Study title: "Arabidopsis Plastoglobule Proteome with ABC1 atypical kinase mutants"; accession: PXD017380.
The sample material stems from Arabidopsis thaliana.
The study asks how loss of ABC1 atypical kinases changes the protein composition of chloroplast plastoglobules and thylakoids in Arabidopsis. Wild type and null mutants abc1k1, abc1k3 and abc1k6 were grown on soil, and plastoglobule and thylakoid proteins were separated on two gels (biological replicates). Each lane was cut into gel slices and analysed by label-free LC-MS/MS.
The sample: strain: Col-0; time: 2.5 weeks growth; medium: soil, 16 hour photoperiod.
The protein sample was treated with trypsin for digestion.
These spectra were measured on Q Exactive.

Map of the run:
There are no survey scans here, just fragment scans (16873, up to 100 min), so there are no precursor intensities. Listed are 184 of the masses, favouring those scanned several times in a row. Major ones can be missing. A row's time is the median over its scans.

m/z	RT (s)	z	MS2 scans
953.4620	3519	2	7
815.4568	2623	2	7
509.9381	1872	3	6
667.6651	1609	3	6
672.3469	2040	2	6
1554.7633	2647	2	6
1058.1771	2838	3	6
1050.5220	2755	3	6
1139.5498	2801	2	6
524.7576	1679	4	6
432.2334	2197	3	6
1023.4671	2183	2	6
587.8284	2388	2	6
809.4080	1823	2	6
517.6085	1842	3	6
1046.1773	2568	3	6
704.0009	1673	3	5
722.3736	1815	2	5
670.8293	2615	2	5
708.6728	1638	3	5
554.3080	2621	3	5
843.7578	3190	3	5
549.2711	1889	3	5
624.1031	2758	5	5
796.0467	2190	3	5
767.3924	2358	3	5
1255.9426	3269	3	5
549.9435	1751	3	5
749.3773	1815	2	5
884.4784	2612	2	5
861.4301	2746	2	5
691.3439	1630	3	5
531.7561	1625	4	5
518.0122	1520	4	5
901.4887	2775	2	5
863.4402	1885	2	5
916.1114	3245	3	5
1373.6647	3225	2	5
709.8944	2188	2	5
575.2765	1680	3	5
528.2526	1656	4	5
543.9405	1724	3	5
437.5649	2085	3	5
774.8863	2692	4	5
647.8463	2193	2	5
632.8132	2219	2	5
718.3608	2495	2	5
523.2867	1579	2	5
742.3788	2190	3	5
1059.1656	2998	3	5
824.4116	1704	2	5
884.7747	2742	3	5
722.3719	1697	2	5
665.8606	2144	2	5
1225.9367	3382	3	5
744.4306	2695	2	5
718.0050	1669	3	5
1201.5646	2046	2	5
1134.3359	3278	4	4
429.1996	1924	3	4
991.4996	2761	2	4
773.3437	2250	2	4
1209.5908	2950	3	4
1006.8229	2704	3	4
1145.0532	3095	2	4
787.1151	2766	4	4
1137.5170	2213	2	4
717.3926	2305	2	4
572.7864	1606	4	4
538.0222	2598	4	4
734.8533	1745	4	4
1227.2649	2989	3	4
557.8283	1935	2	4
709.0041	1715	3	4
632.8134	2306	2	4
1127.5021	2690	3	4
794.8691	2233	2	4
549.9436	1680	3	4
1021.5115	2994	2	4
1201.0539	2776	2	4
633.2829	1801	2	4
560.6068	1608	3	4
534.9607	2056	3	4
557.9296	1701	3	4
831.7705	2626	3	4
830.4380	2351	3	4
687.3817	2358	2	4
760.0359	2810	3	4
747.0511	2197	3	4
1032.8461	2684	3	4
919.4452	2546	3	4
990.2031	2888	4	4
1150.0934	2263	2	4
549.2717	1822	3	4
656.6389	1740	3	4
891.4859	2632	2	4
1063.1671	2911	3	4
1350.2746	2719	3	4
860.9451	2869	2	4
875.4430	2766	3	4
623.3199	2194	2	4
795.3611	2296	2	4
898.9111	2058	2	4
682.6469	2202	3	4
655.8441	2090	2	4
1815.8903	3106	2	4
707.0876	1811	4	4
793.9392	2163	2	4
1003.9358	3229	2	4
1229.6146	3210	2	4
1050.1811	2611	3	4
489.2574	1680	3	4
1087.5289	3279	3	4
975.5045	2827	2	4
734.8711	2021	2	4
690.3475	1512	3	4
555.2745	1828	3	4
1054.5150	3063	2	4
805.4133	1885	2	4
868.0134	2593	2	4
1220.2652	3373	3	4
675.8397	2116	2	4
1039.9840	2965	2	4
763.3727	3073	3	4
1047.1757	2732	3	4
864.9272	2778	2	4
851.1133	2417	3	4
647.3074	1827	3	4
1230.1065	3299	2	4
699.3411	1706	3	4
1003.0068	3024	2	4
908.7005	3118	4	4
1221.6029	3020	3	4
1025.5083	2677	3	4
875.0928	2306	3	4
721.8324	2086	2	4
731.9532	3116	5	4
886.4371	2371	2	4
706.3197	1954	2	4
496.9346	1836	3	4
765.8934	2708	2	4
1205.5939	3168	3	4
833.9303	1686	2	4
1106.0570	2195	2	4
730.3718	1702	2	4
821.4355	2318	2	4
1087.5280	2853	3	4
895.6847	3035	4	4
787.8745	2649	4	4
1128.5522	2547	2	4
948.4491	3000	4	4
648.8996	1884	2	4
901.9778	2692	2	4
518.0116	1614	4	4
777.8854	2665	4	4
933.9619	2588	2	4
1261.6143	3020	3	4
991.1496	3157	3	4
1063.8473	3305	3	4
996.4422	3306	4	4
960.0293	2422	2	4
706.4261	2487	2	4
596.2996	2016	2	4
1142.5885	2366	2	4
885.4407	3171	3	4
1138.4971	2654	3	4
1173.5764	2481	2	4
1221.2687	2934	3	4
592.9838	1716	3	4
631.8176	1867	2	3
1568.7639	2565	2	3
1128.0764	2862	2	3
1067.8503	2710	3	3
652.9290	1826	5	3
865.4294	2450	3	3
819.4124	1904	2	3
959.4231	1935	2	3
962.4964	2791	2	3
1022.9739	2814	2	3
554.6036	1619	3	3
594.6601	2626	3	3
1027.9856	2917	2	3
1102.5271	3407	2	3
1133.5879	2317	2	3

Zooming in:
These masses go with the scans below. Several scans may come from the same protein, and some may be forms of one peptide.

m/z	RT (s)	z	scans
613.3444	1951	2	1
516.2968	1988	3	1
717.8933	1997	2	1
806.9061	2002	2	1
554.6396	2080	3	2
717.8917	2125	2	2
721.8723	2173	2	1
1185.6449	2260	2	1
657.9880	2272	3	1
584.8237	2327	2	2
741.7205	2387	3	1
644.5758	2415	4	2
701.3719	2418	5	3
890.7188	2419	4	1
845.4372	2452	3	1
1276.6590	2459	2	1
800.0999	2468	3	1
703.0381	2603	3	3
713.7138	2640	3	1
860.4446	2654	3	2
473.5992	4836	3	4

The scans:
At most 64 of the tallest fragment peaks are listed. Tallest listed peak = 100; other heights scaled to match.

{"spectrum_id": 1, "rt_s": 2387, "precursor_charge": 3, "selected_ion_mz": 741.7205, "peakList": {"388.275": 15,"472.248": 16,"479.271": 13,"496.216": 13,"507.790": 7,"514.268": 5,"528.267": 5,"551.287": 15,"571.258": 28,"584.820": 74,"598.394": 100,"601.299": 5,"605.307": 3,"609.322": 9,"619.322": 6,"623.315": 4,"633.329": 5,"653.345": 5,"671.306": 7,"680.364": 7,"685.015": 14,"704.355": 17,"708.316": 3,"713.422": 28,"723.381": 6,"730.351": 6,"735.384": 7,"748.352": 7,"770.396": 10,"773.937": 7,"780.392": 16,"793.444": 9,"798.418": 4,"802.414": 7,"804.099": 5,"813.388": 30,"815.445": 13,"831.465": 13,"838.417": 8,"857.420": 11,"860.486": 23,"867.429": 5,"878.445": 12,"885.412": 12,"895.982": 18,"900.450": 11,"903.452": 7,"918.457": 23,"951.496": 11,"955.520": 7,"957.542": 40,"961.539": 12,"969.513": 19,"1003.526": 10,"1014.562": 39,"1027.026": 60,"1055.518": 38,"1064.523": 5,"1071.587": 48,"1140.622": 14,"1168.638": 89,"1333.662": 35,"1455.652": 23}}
Proposed peptide: GLDFEDKLHPGGPFDPLGLAK
Confidence: confident
Source protein: Chlorophyll a-b binding protein CP26, chloroplastic (LHCB5, Q9XF89)
Peaks accounted for:
479.27 → y9(2+)
507.79 → y10(2+)
528.27 → b9(2+)
584.82 → y12(2+)
598.39 → y6
605.31 → b11(2+)
653.35 → y13(2+)
685.02 → y19(3+)
713.42 → y7
773.94 → y15(2+)
813.39 → b15(2+)
831.47 → y16(2+)
860.49 → y8
895.98 → y17(2+)
900.45 → b8-H2O
918.46 → b8
957.54 → y9
969.51 → y18(2+)
1014.56 → y10
1027.03 → y19(2+)
1055.52 → b9
1071.59 → y11
1168.64 → y12

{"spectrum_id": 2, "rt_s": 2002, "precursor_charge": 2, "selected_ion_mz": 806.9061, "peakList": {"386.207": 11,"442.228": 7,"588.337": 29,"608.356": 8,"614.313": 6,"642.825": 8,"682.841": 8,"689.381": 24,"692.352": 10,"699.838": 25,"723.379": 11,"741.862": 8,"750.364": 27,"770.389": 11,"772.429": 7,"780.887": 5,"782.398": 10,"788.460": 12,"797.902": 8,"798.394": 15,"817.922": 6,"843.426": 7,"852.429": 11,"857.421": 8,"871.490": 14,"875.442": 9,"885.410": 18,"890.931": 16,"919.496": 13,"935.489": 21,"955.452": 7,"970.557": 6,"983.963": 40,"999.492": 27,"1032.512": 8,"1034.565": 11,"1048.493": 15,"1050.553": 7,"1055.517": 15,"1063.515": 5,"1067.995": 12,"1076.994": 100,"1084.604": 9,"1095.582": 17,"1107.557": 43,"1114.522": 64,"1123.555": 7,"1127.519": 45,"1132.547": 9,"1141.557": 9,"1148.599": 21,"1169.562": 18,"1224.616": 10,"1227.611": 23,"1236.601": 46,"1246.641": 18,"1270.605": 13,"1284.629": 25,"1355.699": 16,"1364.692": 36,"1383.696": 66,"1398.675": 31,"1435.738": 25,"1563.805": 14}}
Proposed peptide: ITNGLDFEDKLHPGG
Confidence: confident
Source protein: Chlorophyll a-b binding protein CP26, chloroplastic (LHCB5, Q9XF89)
Peaks accounted for:
386.21 → b4
608.36 → y6
614.31 → b6
642.83 → y12(2+)
692.35 → b12(2+)
699.84 → y13(2+)
723.38 → y7
741.86 → y14-NH3(2+)
750.36 → y14(2+)
797.90 → prec-H2O(2+)
798.39 → prec-NH3(2+)
852.43 → y8
999.49 → y9
1114.52 → y10
1227.61 → y11
1246.64 → b11
1284.63 → y12
1355.70 → a12
1383.70 → b12
1398.68 → y13

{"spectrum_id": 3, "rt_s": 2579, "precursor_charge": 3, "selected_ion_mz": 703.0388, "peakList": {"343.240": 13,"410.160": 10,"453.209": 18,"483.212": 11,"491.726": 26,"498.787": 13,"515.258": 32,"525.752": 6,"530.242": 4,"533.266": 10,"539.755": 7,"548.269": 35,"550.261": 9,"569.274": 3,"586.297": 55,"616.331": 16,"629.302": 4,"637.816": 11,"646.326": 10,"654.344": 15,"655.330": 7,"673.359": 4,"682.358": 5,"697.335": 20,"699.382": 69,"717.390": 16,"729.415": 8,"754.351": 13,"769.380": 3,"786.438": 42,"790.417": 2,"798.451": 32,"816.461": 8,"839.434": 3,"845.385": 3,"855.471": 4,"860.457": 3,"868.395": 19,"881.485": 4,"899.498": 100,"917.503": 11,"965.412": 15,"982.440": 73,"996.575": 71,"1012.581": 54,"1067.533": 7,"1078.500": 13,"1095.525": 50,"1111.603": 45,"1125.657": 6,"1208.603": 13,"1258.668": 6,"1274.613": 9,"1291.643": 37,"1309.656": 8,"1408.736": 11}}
Proposed peptide: HLSDPFGNNLLTVIAGT[Dehydrated]AER
Confidence: tentative
Close rivals: HLSDPFGNNLLTVIAGTAE[Dehydrated]R, doubtful
The fragments leave the site open.
Source protein: Chlorophyll a-b binding protein CP26, chloroplastic (LHCB5, Q9XF89)
Peaks accounted for (top candidate):
453.21 → b4
483.21 → b9-NH3(2+)
491.73 → b9(2+)
515.26 → y5
539.76 → b10-NH3(2+)
548.27 → b10(2+)
550.26 → b5
569.27 → y6-NH3
586.30 → y6
646.33 → b12-H2O(2+)
655.33 → b12(2+)
682.36 → y7-NH3
697.34 → b6
699.38 → y7
754.35 → b7
798.45 → y8
868.40 → b8
881.49 → y9-H2O
899.50 → y9
965.41 → b9-NH3
982.44 → b9
1012.58 → y10
1067.53 → a10
1078.50 → b10-NH3
1095.53 → b10
1125.66 → y11
1208.60 → b11
1291.64 → b12-H2O
1309.66 → b12
1408.74 → b13

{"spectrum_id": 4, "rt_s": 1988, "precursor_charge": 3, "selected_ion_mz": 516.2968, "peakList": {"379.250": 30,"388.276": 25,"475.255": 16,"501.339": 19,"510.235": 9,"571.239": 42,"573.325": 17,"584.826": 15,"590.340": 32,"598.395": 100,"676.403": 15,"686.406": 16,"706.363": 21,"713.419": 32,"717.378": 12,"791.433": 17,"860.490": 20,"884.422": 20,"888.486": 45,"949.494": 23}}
Compared with scan 1, this peptide measures about 676.27 Da lighter. Recurring here: that scan's y6, y7, y8 and y12(2+). Moved by the same mass, divided by the ion's charge: scan 1's b9 to 379.25 (b3 here), b15(2+) to 475.26 (b9(2+) here).
Proposed peptide: KLHPGGPFDPLGLAK
Confidence: fairly confident
Source protein: Chlorophyll a-b binding protein CP26, chloroplastic (LHCB5, Q9XF89)
Peaks accounted for:
379.25 → b3
475.26 → b9(2+)
501.34 → y5
573.33 → b6-NH3
584.83 → y12(2+)
590.34 → b6
598.40 → y6
713.42 → y7
860.49 → y8
949.49 → b9

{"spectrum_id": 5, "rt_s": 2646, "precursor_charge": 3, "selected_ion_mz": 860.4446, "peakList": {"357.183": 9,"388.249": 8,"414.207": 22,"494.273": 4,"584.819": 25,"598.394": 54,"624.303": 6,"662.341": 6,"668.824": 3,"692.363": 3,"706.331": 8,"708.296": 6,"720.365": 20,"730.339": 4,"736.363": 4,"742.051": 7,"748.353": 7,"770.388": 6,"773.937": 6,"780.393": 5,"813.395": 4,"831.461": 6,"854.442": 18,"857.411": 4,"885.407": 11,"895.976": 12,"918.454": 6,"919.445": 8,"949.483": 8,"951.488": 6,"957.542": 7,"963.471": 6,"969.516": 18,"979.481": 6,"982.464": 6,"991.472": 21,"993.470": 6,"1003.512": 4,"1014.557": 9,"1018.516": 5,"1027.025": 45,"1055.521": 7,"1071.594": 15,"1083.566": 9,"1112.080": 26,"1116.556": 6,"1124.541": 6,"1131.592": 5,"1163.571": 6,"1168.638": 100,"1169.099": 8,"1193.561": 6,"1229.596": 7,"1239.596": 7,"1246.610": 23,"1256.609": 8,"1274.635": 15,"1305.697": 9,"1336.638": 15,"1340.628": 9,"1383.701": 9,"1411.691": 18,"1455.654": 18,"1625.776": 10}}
Compared with scan 1, this peptide measures about 356.17 Da heavier. The peaks in common include scan 1's y11, y12, y12(2+), y15(2+), y16(2+), y17(2+), y18(2+) and y19(2+). Moved by the same mass, divided by the ion's charge: scan 1's b8 to 1274.64 (b11 here), b9 to 1411.69 (b12 here), b15(2+) to 991.47 (b18(2+) here).
Proposed peptide: [Formyl]-ITNGLDFEDKLHPGGPFDPLGLAK
Confidence: tentative
Close rivals: IT[Formyl]NGLDFEDKLHPGGPFDPLGLAK, doubtful
The fragments leave the site open.
Source protein: Chlorophyll a-b binding protein CP26, chloroplastic (LHCB5, Q9XF89)
Peaks accounted for (top candidate):
357.18 → b3
494.27 → internal DKLH
584.82 → y12(2+)
598.39 → y6
624.30 → b6-H2O
773.94 → y15(2+)
831.46 → y16(2+)
854.44 → prec-H2O(3+)
895.98 → y17(2+)
957.54 → y9
969.52 → y18(2+)
982.46 → b18-H2O(2+)
991.47 → b18(2+)
1014.56 → y10
1018.52 → y19-NH3(2+)
1027.03 → y19(2+)
1071.59 → y11
1083.57 → y20(2+)
1112.08 → y21(2+)
1168.64 → y12
1169.10 → y22(2+)
1256.61 → b11-H2O
1274.64 → b11
1305.70 → y13
1383.70 → a12
1411.69 → b12

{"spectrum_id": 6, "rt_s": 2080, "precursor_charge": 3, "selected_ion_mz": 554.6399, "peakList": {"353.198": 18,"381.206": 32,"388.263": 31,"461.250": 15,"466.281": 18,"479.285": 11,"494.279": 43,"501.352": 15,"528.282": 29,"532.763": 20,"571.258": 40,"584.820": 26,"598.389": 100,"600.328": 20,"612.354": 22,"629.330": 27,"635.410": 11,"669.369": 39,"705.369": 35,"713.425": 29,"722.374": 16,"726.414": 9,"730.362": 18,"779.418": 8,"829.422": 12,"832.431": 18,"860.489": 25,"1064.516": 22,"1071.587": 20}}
Against scan 4, the neutral mass is about 115.03 Da heavier. Shared peaks include that scan's y6, y7, y8 and y12(2+). Moved by the same mass, divided by the ion's charge: scan 4's b3 to 494.28 (b4 here), b6 to 705.37 (b7 here), b9 to 1064.52 (b10 here), b9(2+) to 532.76 (b10(2+) here).
Proposed peptide: DKLHPGGPFDPLGLAK
Confidence: fairly confident
Source protein: Chlorophyll a-b binding protein CP26, chloroplastic (LHCB5, Q9XF89)
Peaks accounted for:
388.26 → y4
466.28 → a4
494.28 → b4
532.76 → b10(2+)
584.82 → y12(2+)
598.39 → y6
705.37 → b7
713.43 → y7
860.49 → y8
1064.52 → b10
1071.59 → y11

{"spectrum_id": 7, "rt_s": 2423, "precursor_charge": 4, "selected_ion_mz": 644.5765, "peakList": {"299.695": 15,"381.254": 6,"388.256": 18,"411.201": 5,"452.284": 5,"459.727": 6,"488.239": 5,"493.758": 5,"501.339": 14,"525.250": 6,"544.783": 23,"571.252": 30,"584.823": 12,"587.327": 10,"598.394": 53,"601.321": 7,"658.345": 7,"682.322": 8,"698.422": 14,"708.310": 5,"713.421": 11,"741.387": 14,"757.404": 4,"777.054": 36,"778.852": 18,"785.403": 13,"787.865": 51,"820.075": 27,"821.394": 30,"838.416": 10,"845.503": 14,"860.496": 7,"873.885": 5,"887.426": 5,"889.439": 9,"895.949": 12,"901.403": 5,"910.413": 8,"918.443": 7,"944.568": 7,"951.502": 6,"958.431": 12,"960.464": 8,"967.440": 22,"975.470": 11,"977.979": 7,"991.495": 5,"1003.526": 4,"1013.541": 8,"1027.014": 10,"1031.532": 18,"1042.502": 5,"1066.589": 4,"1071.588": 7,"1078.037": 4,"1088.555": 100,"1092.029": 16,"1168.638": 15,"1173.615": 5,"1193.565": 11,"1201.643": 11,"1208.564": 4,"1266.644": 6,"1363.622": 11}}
Proposed peptide: ITNGLDFEDKLHPGGPFDPLGLAK with an aluminium ion in place of three protons (+23.958 Da) (unlocalised)
Confidence: tentative
Source protein: Chlorophyll a-b binding protein CP26, chloroplastic (LHCB5, Q9XF89), if the peptide is right
Peaks accounted for:
381.25 → internal PLGL
388.26 → y4
501.34 → y5
571.25 → internal PGGPFD
584.82 → y12(2+)
598.39 → y6
713.42 → y7
860.50 → y8
1071.59 → y11
1168.64 → y12

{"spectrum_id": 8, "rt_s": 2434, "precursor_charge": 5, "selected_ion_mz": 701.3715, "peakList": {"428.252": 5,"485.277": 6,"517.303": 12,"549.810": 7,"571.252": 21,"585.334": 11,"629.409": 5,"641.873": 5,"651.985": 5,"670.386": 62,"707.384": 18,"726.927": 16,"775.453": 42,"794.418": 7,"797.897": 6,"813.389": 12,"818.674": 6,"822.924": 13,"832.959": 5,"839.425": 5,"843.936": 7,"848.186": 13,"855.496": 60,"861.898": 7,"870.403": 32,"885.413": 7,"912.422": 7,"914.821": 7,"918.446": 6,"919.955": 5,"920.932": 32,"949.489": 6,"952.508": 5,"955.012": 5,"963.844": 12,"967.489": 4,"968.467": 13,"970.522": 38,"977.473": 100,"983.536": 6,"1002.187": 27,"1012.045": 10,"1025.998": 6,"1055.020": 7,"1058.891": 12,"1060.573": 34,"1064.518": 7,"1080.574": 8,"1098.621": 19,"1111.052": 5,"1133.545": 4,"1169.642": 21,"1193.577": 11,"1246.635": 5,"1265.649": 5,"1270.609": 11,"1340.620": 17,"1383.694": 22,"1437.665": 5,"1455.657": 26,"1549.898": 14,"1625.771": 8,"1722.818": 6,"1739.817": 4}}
Proposed peptide: ITNGLDFEDKLHPGGPFDPLGLAKDPEQGALLK
Confidence: confident
Source protein: Chlorophyll a-b binding protein CP26, chloroplastic (LHCB5, Q9XF89)
Peaks accounted for:
428.25 → y8(2+)
517.30 → y15(3+)
549.81 → y10(2+)
571.25 → internal PGGPFD
585.33 → y11(2+)
641.87 → y12(2+)
651.99 → b18(3+)
670.39 → y13(2+)
707.38 → y21(3+)
726.93 → y14(2+)
775.45 → y15(2+)
797.90 → b15(2+)
832.96 → y16(2+)
855.50 → y8
914.82 → y26(3+)
919.96 → b17(2+)
952.51 → y9-H2O
963.84 → y27(3+)
968.47 → b18-H2O(2+)
970.52 → y9
977.47 → b18(2+)
983.54 → y19(2+)
1002.19 → y28(3+)
1012.05 → y20(2+)
1026.00 → b19(2+)
1058.89 → y30(3+)
1060.57 → y21(2+)
1098.62 → y10
1111.05 → b21(2+)
1133.55 → b10
1169.64 → y11
1246.64 → b11
1383.69 → b12
1549.90 → y15

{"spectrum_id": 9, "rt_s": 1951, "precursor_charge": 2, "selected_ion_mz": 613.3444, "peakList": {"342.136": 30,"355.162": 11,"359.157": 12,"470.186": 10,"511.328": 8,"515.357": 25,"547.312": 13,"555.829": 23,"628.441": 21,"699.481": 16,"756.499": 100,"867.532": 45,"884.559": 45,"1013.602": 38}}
Proposed peptide: DPEQGALLK[Formyl]VK
Confidence: leaning
Close rivals: DPEQGALLKVK[Formyl], doubtful
The fragments leave the site open.
Source protein: Chlorophyll a-b binding protein CP26, chloroplastic (LHCB5, Q9XF89)
Peaks accounted for (top candidate):
355.16 → internal PEQ
470.19 → b4
515.36 → y4
555.83 → y10(2+)
628.44 → y5
699.48 → y6
756.50 → y7
867.53 → y8-NH3
884.56 → y8
1013.60 → y9

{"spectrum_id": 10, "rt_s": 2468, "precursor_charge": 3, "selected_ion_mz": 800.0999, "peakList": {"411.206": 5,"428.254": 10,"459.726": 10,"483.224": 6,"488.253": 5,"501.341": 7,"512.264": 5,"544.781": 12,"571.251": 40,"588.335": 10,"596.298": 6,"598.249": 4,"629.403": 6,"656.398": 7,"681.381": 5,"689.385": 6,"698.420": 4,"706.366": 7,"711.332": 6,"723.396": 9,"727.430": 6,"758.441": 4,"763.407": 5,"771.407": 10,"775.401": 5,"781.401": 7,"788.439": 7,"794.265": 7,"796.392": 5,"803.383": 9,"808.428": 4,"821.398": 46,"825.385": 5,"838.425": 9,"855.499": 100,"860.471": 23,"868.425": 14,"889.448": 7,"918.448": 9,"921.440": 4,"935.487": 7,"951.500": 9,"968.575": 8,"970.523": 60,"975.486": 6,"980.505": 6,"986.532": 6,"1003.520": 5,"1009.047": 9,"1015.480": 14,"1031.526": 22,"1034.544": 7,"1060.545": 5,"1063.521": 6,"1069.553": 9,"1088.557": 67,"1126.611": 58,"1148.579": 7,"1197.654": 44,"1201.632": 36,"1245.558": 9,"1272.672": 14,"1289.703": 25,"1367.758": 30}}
Relative to scan 8, the neutral mass is about 1104.54 Da lighter. Recurring here: that scan's y8, y8(2+) and y9.
Proposed peptide: LHPGGPFDPLGLAK[Formyl]DPEQGALLK
Confidence: fairly confident
Source protein: Chlorophyll a-b binding protein CP26, chloroplastic (LHCB5, Q9XF89)
Peaks accounted for:
411.21 → b8(2+)
428.25 → y8(2+)
459.73 → b9(2+)
483.22 → internal PEQGA
501.34 → y5
544.78 → b11(2+)
571.25 → internal PGGPFD
629.40 → y6
706.37 → b7
758.44 → y7
763.41 → b15-H2O(2+)
803.38 → b8-H2O
821.40 → b8
855.50 → y8
918.45 → b9
970.52 → y9
1031.53 → b10
1088.56 → b11
1126.61 → y10
1197.65 → y11
1201.63 → b12
1272.67 → b13
1367.76 → y13

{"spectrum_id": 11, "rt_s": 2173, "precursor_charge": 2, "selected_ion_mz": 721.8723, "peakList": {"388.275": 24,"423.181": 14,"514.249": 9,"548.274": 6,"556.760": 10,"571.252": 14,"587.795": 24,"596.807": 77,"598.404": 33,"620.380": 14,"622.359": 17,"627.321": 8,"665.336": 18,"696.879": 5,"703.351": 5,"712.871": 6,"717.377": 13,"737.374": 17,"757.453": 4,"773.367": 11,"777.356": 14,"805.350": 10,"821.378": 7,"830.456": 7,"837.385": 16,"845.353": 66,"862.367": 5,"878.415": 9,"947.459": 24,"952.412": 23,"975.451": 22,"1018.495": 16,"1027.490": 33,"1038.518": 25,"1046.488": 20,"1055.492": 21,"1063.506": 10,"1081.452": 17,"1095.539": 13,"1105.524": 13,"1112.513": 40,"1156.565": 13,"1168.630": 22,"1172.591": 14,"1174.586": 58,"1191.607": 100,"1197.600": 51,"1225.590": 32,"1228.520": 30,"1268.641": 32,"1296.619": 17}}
Relative to scan 4, the neutral mass is about 104.14 Da lighter. The peaks in common include that scan's y6. Shifted by that mass, divided by the ion's charge: scan 4's b9 to 845.35 (b8 here), b9(2+) to 423.18 (b8(2+) here).
Proposed peptide: LHPGGPFDPLGLAK + an aluminium ion in place of three protons (+23.958 Da) (site open)
Confidence: fairly confident
Source protein: Chlorophyll a-b binding protein CP26, chloroplastic (LHCB5, Q9XF89)
Peaks accounted for:
423.18 → b8(2+)
548.27 → y11(2+)
556.76 → b11(2+)
587.80 → y12-H2O(2+)
596.81 → y12(2+)
598.40 → y6
665.34 → y13(2+)
712.87 → prec-H2O(2+)
737.37 → y7
845.35 → b8
1027.49 → a10
1038.52 → y10
1055.49 → b10
1095.54 → y11
1112.51 → b11
1174.59 → y12-H2O
1197.60 → a12
1225.59 → b12
1268.64 → a13
1296.62 → b13

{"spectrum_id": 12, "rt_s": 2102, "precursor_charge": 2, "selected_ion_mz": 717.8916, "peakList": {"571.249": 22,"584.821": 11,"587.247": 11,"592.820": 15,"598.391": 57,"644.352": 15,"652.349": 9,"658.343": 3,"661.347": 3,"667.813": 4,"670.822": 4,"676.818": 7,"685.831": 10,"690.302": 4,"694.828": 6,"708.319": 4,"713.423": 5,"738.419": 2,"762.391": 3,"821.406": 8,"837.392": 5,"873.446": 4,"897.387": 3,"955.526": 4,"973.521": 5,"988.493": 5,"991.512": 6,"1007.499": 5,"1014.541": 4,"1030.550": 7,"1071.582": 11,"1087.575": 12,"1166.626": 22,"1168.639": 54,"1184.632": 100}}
Against scan 11, this peptide measures about 7.96 Da lighter. The peaks in common include that scan's y6. Shifted by that mass, divided by the ion's charge: scan 11's b8 to 837.39, y10 to 1030.55, y11 to 1087.58, y12(2+) to 592.82, y13(2+) to 661.35.
Proposed peptide: LHPGGP[Oxidation]FDPLGLAK
Confidence: leaning
Source protein: Chlorophyll a-b binding protein CP26, chloroplastic (LHCB5, Q9XF89), if the peptide is right
Peaks accounted for:
587.25 → internal PGGP[Oxidation]FD
592.82 → y12(2+)
598.39 → y6
652.35 → y13-H2O(2+)
661.35 → y13(2+)
713.42 → y7
837.39 → b8
955.53 → y9-H2O
973.52 → y9
1030.55 → y10
1087.58 → y11
1166.63 → y12-H2O
1184.63 → y12

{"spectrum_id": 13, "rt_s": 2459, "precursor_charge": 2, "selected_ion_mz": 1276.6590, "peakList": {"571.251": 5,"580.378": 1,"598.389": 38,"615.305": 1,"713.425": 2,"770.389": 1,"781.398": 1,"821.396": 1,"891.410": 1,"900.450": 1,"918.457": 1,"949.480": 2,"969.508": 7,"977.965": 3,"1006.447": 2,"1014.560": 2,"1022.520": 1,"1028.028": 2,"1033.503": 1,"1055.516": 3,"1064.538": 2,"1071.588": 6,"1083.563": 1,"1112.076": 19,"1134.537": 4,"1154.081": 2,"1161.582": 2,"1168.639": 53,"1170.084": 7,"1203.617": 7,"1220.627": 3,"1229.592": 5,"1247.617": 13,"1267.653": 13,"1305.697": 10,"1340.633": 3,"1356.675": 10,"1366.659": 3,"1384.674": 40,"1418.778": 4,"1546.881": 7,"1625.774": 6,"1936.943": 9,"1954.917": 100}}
Against scan 1, this peptide measures about 329.16 Da heavier. The peaks in common include that scan's y6, y7, y10, y11, y12 and y18(2+). Shifted by that mass, divided by the ion's charge: that scan's b8 to 1247.62 (b11 here), b9 to 1384.67 (b12 here), b15(2+) to 977.97 (b18(2+) here).
Proposed peptide: ITN[Deamidated]GLDFEDKLHPGGPFDPLGLAK
Confidence: fairly confident
Source protein: Chlorophyll a-b binding protein CP26, chloroplastic (LHCB5, Q9XF89)
Peaks accounted for:
571.25 → internal PGGPFD
598.39 → y6
615.31 → b6
713.43 → y7
891.41 → b8
969.51 → y18(2+)
977.97 → b18(2+)
1006.45 → b9
1014.56 → y10
1071.59 → y11
1083.56 → y20(2+)
1112.08 → y21(2+)
1134.54 → b10
1168.64 → y12
1203.62 → b23(2+)
1229.59 → b11-H2O
1247.62 → b11
1267.65 → prec-H2O(2+)
1305.70 → y13
1356.68 → a12
1366.66 → b12-H2O
1384.67 → b12
1418.78 → y14
1546.88 → y15
1936.94 → b18-H2O
1954.92 → b18

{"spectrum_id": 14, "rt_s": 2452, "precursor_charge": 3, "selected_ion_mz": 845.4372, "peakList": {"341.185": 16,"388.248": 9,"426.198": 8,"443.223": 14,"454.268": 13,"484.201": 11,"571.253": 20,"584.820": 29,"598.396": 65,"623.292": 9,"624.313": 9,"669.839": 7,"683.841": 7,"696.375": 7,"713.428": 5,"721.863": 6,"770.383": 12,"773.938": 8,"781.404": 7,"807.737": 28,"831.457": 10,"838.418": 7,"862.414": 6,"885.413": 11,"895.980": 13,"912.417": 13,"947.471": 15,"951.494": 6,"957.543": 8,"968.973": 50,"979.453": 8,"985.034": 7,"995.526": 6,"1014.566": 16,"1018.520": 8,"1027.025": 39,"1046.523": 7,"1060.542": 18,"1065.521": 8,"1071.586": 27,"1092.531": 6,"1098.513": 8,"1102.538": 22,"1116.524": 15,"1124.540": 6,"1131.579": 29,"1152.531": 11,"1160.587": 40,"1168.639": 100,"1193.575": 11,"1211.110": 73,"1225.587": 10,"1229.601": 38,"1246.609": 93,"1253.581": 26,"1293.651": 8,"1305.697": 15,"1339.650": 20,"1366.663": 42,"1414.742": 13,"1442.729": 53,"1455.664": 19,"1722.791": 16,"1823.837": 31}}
Compared with scan 13, the neutral mass is about 18.01 Da lighter. Shared peaks include that scan's y6, y7, y10, y11, y12 and y13. Moved by the same mass, divided by the ion's charge: that scan's b10 to 1116.52, b11 to 1229.60, b12 to 1366.66, b18(2+) to 968.97.
Proposed peptide: ITN[Ammonia-loss]GLDFEDKLHPGGPFDPLGLAK
Confidence: leaning
Source protein: Chlorophyll a-b binding protein CP26, chloroplastic (LHCB5, Q9XF89), if the peptide is right
Peaks accounted for:
571.25 → internal PGGPFD
584.82 → y12(2+)
598.40 → y6
683.84 → b12(2+)
713.43 → y7
773.94 → y15(2+)
831.46 → y16(2+)
895.98 → y17(2+)
957.54 → y9
968.97 → b18(2+)
1014.57 → y10
1018.52 → y19-NH3(2+)
1027.03 → y19(2+)
1065.52 → b20-NH3(2+)
1071.59 → y11
1098.51 → b10-H2O
1102.54 → b21(2+)
1116.52 → b10
1160.59 → y22(2+)
1168.64 → y12
1211.11 → y23(2+)
1229.60 → b11
1305.70 → y13
1366.66 → b12

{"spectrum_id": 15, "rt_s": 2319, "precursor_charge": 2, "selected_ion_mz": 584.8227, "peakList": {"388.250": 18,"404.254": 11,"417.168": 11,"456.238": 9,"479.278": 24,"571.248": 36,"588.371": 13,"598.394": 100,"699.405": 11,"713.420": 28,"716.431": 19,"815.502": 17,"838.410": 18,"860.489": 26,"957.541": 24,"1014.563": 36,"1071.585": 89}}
Against scan 4, this peptide measures about 378.24 Da lighter. The peaks in common include scan 4's y6, y7 and y8. Shifted by that mass: that scan's b9 to 571.25 (b6 here).
Proposed peptide: PGGPFDPLGLAK
Confidence: confident
Source protein: Chlorophyll a-b binding protein CP26, chloroplastic (LHCB5, Q9XF89)
Peaks accounted for:
479.28 → y9(2+)
571.25 → b6
598.39 → y6
713.42 → y7
838.41 → b9
860.49 → y8
957.54 → y9
1014.56 → y10
1071.59 → y11

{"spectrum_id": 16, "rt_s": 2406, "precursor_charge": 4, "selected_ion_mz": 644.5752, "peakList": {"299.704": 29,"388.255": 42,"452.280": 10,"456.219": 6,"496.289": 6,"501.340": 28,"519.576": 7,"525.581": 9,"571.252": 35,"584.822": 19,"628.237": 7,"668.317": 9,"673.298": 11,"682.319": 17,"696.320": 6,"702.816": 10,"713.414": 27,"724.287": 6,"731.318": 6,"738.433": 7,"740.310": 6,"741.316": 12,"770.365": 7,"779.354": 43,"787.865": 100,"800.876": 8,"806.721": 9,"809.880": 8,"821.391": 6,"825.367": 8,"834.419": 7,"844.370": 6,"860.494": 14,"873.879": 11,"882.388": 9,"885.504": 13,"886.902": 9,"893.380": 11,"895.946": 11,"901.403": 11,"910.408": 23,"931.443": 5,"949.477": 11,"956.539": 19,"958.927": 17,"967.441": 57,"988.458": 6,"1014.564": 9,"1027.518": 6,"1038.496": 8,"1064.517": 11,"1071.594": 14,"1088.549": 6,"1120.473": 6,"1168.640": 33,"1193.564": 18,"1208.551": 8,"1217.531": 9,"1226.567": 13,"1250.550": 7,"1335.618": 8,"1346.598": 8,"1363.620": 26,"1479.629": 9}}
Proposed peptide: ITNGLDFEDKLHPGGPFDPLGLAK plus an aluminium ion in place of three protons (+23.958 Da), site not determined
Confidence: tentative
Source protein: Chlorophyll a-b binding protein CP26, chloroplastic (LHCB5, Q9XF89), if the peptide is right
Peaks accounted for:
299.70 → y6(2+)
388.26 → y4
501.34 → y5
571.25 → internal PGGPFD
584.82 → y12(2+)
713.41 → y7
800.88 → b15-H2O(2+)
809.88 → b15(2+)
821.39 → y23(3+)
860.49 → y8
1014.56 → y10
1071.59 → y11
1168.64 → y12

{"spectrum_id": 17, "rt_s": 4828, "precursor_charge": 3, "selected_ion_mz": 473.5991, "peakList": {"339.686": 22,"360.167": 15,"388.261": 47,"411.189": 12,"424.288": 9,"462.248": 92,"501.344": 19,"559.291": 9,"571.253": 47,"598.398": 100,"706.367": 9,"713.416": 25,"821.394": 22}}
Compared with scan 11, the neutral mass is about 23.95 Da lighter. The peaks in common include that scan's y6. Moved by the same mass: that scan's b8 to 821.39, y7 to 713.42.
Proposed peptide: LHPGGPFDPLGLAK
Confidence: fairly confident
Source protein: Chlorophyll a-b binding protein CP26, chloroplastic (LHCB5, Q9XF89)
Peaks accounted for:
388.26 → y4
462.25 → b5
501.34 → y5
559.29 → b6
571.25 → internal PGGPFD
598.40 → y6
706.37 → b7
713.42 → y7
821.39 → b8

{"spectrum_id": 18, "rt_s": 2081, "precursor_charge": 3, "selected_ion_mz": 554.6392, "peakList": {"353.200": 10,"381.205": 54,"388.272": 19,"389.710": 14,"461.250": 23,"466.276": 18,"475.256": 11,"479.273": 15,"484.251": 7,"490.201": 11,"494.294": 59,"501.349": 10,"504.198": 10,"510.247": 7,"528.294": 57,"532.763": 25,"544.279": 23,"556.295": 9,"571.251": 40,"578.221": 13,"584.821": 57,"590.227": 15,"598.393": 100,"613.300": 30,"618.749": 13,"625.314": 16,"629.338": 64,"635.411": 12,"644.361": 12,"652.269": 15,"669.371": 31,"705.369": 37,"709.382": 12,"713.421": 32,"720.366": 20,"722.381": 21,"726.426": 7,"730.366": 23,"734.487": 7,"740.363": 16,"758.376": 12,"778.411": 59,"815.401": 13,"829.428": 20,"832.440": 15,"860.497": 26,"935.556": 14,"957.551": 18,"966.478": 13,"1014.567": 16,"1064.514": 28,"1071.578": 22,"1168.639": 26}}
The same precursor as scan 6 and at about the same time. Recurring here: that scan's b7, b10, b10(2+), y6, y7, y8, y11 and y12(2+).
Proposed peptide: DKLHPGGPFDPLGLAK
Confidence: confident
Source protein: Chlorophyll a-b binding protein CP26, chloroplastic (LHCB5, Q9XF89)
Peaks accounted for:
475.26 → b9(2+)
479.27 → y9(2+)
501.35 → y5
532.76 → b10(2+)
571.25 → internal PGGPFD
584.82 → y12(2+)
598.39 → y6
705.37 → b7
713.42 → y7
860.50 → y8
957.55 → y9
1014.57 → y10
1064.51 → b10
1071.58 → y11
1168.64 → y12

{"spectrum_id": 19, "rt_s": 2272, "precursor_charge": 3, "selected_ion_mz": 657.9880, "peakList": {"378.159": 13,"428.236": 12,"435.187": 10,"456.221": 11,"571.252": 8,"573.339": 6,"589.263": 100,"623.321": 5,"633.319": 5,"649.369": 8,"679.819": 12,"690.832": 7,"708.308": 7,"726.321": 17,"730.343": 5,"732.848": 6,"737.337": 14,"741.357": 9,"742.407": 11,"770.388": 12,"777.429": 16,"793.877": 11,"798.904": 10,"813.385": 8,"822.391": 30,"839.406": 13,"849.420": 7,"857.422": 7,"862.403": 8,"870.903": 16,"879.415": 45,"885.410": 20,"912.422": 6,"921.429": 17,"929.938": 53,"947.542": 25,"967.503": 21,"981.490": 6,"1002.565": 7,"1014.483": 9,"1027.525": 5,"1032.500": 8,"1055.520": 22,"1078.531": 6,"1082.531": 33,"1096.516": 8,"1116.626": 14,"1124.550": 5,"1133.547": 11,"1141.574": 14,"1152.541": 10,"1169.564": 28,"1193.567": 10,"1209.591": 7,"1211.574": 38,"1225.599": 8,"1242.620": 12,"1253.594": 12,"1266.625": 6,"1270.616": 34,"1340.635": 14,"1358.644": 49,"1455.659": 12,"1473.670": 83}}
Against scan 2, this peptide measures about 359.14 Da heavier. Shifted by that mass: scan 2's y6 to 967.50 (y9 here), y7 to 1082.53 (y10 here), y8 to 1211.57 (y11 here), y9 to 1358.64 (y12 here), y10 to 1473.67 (y13 here).
Proposed peptide: ITNGLDFEDKLHPGGPFD
Confidence: confident
Source protein: Chlorophyll a-b binding protein CP26, chloroplastic (LHCB5, Q9XF89)
Peaks accounted for:
435.19 → y4
571.25 → y6-H2O
589.26 → y6
679.82 → y12(2+)
708.31 → y7-H2O
726.32 → y7
737.34 → y13(2+)
793.88 → y14(2+)
813.39 → y15-H2O(2+)
822.39 → y15(2+)
839.41 → y8
870.90 → y16-NH3(2+)
879.42 → y16(2+)
921.43 → y17-NH3(2+)
929.94 → y17(2+)
967.50 → y9
1082.53 → y10
1133.55 → b10
1193.57 → y11-H2O
1211.57 → y11
1340.64 → y12-H2O
1358.64 → y12
1455.66 → y13-H2O
1473.67 → y13

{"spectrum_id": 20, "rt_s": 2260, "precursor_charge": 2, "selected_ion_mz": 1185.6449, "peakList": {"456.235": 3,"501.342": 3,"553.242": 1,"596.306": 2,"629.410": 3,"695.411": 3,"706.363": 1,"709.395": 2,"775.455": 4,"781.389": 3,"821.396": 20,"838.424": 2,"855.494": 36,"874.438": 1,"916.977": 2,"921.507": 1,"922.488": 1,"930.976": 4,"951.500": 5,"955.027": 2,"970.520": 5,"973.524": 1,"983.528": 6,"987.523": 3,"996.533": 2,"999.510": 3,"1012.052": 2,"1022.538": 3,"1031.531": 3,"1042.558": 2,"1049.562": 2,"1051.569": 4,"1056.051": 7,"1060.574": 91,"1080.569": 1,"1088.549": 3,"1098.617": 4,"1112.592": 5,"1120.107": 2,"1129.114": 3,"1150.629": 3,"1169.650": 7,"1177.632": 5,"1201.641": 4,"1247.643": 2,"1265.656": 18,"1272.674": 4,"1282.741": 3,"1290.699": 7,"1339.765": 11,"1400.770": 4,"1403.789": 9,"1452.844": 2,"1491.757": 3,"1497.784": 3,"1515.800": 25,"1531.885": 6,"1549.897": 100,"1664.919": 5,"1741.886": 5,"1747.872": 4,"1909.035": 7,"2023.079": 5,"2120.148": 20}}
Against scan 10, the neutral mass is about 28.00 Da lighter. The peaks in common include that scan's b8, b10, b11, b12, b13, y5, y8 and y9. Shifted by that mass: scan 10's y10 to 1098.62, y11 to 1169.65, y13 to 1339.77.
Proposed peptide: LHPGGPFDPLGLAKDPEQGALLK
Confidence: confident
Source protein: Chlorophyll a-b binding protein CP26, chloroplastic (LHCB5, Q9XF89)
Peaks accounted for:
501.34 → y5
596.31 → internal PEQGAL
706.36 → b7
775.46 → y15(2+)
821.40 → b8
855.49 → y8
955.03 → y18(2+)
970.52 → y9
983.53 → y19(2+)
999.51 → b20(2+)
1012.05 → y20(2+)
1031.53 → b10
1051.57 → y21-H2O(2+)
1056.05 → b21(2+)
1060.57 → y21(2+)
1088.55 → b11
1098.62 → y10
1112.59 → b22(2+)
1120.11 → y22-H2O(2+)
1129.11 → y22(2+)
1169.65 → y11
1201.64 → b12
1272.67 → b13
1282.74 → y12
1339.77 → y13
1400.77 → b14
1452.84 → y14
1497.78 → b15-H2O
1515.80 → b15
1531.89 → y15-H2O
1549.90 → y15
1664.92 → y16
1741.89 → b17
1909.04 → y18
2023.08 → y20
2120.15 → y21

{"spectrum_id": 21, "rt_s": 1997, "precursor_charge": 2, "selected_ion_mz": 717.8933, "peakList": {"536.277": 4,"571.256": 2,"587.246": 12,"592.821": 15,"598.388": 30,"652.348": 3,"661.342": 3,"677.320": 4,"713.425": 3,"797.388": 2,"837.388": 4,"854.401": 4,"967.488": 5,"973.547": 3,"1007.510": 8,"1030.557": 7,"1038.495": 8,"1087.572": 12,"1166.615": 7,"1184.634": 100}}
Relative to scan 17, this peptide measures about 16.00 Da heavier. The peaks in common include scan 17's y6 and y7. Shifted by that mass: scan 17's b8 to 837.39.
Proposed peptide: LHPGGP[Oxidation]FDPLGLAK
Confidence: leaning
Source protein: Chlorophyll a-b binding protein CP26, chloroplastic (LHCB5, Q9XF89), if the peptide is right
Peaks accounted for:
587.25 → internal PGGP[Oxidation]FD
592.82 → y12(2+)
598.39 → y6
652.35 → y13-H2O(2+)
661.34 → y13(2+)
713.43 → y7
837.39 → b8
973.55 → y9
1030.56 → y10
1087.57 → y11
1166.62 → y12-H2O
1184.63 → y12

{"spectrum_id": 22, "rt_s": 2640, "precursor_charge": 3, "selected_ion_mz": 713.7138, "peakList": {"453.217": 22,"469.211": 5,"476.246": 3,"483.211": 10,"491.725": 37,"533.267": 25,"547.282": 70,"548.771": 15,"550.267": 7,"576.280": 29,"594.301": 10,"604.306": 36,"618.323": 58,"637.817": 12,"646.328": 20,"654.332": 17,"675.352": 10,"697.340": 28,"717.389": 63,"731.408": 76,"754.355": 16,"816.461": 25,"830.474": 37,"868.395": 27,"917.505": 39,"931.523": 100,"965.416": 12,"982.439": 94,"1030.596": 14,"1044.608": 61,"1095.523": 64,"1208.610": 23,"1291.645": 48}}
Proposed peptide: HLSDPFGNNLLTVIAGTAE[Methyl]R
Confidence: leaning
Close rivals: HLSDPFGNNLLTVIAGTAER[Methyl], doubtful
The fragments leave the site open.
Source protein: Chlorophyll a-b binding protein CP26, chloroplastic (LHCB5, Q9XF89), if the peptide is right
Peaks accounted for (top candidate):
483.21 → b9-NH3(2+)
491.73 → b9(2+)
547.28 → y5
550.27 → b5
618.32 → y6
646.33 → b12-H2O(2+)
697.34 → b6
731.41 → y7
754.36 → b7
830.47 → y8
868.40 → b8
931.52 → y9
965.42 → b9-NH3
982.44 → b9
1044.61 → y10
1095.52 → b10
1208.61 → b11
1291.65 → b12-H2O

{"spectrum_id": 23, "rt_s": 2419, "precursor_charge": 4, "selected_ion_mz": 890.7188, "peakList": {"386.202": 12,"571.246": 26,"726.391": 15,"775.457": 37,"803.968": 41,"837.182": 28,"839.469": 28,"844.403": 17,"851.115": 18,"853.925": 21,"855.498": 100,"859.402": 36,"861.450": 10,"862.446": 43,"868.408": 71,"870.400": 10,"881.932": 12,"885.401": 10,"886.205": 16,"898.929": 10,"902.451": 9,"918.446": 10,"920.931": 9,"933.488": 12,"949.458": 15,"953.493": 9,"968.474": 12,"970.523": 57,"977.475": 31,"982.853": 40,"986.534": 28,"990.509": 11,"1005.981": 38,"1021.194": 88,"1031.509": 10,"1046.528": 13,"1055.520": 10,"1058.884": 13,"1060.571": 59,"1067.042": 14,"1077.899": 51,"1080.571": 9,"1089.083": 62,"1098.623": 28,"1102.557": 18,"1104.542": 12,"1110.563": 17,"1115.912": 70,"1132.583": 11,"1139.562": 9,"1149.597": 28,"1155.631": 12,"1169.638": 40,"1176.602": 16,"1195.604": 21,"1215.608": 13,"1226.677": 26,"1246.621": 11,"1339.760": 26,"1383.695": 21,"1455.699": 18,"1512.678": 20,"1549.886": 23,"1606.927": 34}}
Proposed peptide: ITNGLDFEDKLH[Carbamidomethyl]PGGPFDPLGLAKDPEQGALLK
Confidence: doubtful
Close rivals: ITNGLDFEDK[Carbamidomethyl]LHPGGPFDPLGLAKDPEQGALLK, doubtful; ITNGLDFEDKLHPGGPFD[Carbamidomethyl]PLGLAKDPEQGALLK, doubtful
The fragments leave the site open.
Source protein: Chlorophyll a-b binding protein CP26, chloroplastic (LHCB5, Q9XF89), if the peptide is right
Peaks accounted for (top candidate):
386.20 → b4
775.46 → y15(2+)
837.18 → y31(4+)
855.50 → y8
862.45 → y32(4+)
886.21 → prec-H2O(4+)
902.45 → b25(3+)
953.49 → y9-NH3
970.52 → y9
982.85 → y27(3+)
1005.98 → b18(2+)
1021.19 → y28(3+)
1058.88 → y29(3+)
1060.57 → y21(2+)
1077.90 → y30(3+)
1098.62 → y10
1102.56 → b20-NH3(2+)
1115.91 → y31(3+)
1139.56 → b21(2+)
1149.60 → y32(3+)
1169.64 → y11
1246.62 → b11
1339.76 → y13
1549.89 → y15

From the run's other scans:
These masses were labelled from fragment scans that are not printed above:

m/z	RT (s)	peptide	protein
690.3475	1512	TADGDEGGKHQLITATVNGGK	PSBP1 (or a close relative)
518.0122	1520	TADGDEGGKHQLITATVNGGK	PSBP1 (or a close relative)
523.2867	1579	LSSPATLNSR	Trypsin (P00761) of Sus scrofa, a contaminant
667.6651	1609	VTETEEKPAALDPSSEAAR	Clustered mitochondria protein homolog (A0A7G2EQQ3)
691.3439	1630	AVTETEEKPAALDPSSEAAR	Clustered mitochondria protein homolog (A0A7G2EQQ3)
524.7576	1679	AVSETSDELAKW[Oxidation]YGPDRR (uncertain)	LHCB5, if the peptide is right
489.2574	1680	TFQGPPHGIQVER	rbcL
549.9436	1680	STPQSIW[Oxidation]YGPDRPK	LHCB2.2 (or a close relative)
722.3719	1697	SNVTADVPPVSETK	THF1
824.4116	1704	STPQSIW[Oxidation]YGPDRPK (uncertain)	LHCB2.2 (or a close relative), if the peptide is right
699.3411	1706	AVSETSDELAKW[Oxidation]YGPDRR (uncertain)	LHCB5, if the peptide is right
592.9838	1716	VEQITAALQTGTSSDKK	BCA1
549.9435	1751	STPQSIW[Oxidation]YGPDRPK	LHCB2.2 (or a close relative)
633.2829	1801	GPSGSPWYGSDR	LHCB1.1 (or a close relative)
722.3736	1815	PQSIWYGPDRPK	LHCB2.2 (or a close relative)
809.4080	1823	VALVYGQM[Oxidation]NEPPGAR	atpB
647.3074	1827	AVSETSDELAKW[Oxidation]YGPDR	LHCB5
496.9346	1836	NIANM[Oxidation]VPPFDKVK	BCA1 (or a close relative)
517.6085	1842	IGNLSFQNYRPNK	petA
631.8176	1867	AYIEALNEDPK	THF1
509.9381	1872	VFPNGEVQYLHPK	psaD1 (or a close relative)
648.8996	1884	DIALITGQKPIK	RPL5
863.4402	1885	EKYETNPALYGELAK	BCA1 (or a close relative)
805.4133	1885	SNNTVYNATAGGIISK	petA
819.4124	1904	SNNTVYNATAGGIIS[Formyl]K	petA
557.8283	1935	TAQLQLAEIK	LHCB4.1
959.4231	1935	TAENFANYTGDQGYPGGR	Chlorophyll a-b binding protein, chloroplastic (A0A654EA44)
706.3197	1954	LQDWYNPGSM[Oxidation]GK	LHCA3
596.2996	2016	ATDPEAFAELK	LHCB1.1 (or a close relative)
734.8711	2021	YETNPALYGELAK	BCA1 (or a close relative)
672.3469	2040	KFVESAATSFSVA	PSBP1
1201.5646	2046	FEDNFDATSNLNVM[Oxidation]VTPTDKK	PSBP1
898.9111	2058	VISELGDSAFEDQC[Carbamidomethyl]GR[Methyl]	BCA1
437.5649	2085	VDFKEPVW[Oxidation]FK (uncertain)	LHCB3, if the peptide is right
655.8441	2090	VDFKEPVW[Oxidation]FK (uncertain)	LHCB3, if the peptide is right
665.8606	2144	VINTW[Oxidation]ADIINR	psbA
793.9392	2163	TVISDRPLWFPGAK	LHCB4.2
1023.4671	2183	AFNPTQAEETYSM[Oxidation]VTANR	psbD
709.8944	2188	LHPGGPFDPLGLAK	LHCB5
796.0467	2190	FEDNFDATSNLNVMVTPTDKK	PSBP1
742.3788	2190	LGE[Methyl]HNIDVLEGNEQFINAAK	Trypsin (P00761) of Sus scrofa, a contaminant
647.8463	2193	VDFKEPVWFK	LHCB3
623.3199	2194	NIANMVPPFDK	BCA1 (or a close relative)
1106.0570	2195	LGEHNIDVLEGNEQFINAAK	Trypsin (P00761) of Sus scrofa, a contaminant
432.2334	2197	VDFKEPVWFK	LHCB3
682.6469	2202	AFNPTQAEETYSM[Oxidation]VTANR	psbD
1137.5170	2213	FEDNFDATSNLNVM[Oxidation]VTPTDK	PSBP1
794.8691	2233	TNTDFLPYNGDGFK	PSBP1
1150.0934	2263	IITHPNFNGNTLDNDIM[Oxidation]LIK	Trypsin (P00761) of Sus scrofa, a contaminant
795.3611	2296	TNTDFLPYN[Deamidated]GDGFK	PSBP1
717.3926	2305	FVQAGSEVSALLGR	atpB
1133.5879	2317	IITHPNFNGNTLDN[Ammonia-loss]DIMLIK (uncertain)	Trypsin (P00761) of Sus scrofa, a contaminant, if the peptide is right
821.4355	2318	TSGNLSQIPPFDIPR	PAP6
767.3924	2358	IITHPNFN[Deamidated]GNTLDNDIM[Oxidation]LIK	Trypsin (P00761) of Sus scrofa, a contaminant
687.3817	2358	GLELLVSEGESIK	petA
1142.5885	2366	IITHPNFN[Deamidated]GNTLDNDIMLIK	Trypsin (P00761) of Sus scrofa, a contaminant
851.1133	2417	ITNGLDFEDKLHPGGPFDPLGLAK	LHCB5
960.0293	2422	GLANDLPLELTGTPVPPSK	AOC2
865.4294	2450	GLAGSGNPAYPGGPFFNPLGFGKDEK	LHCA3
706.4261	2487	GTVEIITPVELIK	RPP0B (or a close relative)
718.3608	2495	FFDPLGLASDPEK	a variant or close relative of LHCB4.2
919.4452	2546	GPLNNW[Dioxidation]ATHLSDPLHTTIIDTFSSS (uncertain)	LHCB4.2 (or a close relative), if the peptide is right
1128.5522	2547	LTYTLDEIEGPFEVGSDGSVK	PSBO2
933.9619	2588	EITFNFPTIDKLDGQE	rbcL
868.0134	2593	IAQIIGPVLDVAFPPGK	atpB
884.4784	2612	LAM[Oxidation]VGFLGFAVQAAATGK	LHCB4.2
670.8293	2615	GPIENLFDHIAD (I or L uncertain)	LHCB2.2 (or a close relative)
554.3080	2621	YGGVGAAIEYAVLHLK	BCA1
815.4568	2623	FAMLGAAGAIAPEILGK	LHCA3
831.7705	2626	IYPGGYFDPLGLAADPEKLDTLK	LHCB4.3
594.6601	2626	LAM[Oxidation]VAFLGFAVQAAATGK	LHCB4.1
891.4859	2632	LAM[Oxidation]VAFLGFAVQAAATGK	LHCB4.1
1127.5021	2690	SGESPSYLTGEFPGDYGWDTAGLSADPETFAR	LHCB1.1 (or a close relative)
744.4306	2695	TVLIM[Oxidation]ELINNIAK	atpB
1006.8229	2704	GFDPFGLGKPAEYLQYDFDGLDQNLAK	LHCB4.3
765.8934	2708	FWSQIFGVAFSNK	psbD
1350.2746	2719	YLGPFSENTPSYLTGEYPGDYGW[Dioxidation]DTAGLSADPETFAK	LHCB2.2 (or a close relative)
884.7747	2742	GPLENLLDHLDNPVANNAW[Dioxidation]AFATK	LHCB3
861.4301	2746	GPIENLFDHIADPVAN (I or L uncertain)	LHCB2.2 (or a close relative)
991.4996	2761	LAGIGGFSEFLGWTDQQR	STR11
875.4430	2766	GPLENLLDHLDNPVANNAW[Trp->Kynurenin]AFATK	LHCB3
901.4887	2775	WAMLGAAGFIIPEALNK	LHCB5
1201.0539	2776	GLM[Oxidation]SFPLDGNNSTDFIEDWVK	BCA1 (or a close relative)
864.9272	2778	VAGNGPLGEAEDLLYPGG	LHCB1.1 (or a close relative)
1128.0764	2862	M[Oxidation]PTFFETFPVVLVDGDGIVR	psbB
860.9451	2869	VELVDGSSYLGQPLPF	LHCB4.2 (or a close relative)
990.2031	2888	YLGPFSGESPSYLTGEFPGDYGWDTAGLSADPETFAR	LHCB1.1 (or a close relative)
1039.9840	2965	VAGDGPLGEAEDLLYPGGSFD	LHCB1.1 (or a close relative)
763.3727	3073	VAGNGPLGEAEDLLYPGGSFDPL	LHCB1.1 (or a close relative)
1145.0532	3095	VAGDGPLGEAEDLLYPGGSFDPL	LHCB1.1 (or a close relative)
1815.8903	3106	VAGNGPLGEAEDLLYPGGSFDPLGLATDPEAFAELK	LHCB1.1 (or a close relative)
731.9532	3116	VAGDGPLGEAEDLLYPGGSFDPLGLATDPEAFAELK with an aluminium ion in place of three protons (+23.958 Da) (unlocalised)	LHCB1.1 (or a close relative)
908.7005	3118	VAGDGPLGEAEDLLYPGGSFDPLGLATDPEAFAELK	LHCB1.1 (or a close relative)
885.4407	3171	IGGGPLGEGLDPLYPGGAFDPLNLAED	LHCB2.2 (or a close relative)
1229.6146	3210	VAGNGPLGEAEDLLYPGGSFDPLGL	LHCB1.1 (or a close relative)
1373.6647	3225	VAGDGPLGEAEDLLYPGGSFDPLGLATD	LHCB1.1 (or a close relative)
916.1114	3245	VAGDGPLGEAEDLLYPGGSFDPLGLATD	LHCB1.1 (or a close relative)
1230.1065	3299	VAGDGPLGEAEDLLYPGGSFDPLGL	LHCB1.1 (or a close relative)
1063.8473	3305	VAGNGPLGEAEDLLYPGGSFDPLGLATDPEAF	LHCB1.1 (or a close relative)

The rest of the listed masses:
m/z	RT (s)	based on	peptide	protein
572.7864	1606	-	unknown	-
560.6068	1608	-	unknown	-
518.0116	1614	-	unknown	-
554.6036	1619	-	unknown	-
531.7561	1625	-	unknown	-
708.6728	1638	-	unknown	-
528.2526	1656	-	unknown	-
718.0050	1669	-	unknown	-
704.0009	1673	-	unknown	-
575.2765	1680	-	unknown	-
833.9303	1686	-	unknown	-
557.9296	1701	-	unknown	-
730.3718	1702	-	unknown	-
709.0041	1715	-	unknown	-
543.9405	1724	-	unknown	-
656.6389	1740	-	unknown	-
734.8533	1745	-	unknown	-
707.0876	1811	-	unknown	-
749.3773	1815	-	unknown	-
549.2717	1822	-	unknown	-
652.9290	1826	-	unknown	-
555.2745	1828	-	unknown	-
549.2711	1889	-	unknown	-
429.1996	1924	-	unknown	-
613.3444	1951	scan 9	DPEQGALLK[Formyl]VK (site uncertain)	LHCB5
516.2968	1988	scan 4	KLHPGGPFDPLGLAK	LHCB5
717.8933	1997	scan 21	LHPGGP[Oxidation]FDPLGLAK (uncertain)	LHCB5, if the peptide is right
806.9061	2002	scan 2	ITNGLDFEDKLHPGG	LHCB5
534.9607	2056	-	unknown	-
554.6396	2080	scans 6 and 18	DKLHPGGPFDPLGLAK	LHCB5
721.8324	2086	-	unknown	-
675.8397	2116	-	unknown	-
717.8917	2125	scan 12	LHPGGP[Oxidation]FDPLGLAK (uncertain)	LHCB5, if the peptide is right
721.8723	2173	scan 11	LHPGGPFDPLGLAK with an aluminium ion in place of three protons (+23.958 Da); the site is not settled	LHCB5
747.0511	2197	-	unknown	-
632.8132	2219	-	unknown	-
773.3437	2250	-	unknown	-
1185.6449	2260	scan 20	LHPGGPFDPLGLAKDPEQGALLK	LHCB5
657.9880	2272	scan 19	ITNGLDFEDKLHPGGPFD	LHCB5
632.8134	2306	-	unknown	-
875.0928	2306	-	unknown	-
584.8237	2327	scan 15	PGGPFDPLGLAK	LHCB5
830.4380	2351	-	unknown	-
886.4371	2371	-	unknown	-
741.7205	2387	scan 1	GLDFEDKLHPGGPFDPLGLAK	LHCB5
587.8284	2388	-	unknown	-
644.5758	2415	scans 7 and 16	ITNGLDFEDKLHPGGPFDPLGLAK, carrying an aluminium ion in place of three protons (+23.958 Da) at an undetermined site (only a guess)	LHCB5, if the peptide is right
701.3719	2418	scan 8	ITNGLDFEDKLHPGGPFDPLGLAKDPEQGALLK	LHCB5
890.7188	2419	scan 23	ITNGLDFEDKLH[Carbamidomethyl]PGGPFDPLGLAKDPEQGALLK (only a guess)	LHCB5, if the peptide is right
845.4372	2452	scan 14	ITN[Ammonia-loss]GLDFEDKLHPGGPFDPLGLAK (uncertain)	LHCB5, if the peptide is right
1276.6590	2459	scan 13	ITN[Deamidated]GLDFEDKLHPGGPFDPLGLAK	LHCB5
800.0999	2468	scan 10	LHPGGPFDPLGLAK[Formyl]DPEQGALLK	LHCB5
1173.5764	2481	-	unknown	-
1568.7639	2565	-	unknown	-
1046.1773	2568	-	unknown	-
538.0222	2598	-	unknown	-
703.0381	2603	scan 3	HLSDPFGNNLLTVIAGT[Dehydrated]AER (site uncertain)	LHCB5
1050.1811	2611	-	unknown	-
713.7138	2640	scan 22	HLSDPFGNNLLTVIAGTAE[Methyl]R (uncertain)	LHCB5, if the peptide is right
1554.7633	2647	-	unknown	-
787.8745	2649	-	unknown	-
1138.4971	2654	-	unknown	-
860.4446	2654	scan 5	[Formyl]-ITNGLDFEDKLHPGGPFDPLGLAK (site uncertain)	LHCB5
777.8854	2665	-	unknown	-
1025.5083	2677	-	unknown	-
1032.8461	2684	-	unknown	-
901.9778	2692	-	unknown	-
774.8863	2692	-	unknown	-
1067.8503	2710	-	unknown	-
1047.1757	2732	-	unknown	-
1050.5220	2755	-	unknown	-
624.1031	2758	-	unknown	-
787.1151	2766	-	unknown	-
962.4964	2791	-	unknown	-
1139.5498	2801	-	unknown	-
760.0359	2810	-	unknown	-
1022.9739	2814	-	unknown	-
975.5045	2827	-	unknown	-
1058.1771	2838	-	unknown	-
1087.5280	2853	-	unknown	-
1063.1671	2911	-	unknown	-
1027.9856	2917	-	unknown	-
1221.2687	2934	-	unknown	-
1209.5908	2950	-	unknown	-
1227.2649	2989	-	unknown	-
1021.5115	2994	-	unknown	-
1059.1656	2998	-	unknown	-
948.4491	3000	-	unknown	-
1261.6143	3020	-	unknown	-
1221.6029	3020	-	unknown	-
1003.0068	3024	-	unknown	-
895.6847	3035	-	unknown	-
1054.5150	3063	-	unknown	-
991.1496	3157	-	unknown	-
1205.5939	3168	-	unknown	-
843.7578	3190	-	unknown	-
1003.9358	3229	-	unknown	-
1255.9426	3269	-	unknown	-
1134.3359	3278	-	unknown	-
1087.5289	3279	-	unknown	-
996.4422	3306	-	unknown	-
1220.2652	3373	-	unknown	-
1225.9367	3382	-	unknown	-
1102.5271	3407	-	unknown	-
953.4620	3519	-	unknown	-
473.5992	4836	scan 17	LHPGGPFDPLGLAK	LHCB5

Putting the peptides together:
- Scans 1, 2, 3, 4, 5, 6, 8, 9, 10, 11, 13, 15, 17, 18, 19 and 20: 12 peptides of Chlorophyll a-b binding protein CP26, chloroplastic (LHCB5, Q9XF89). These scans cover residues 190-224 and 257-276 of its 280 residues. Scans 7, 12, 14, 16, 21, 22 and 23 may belong here too.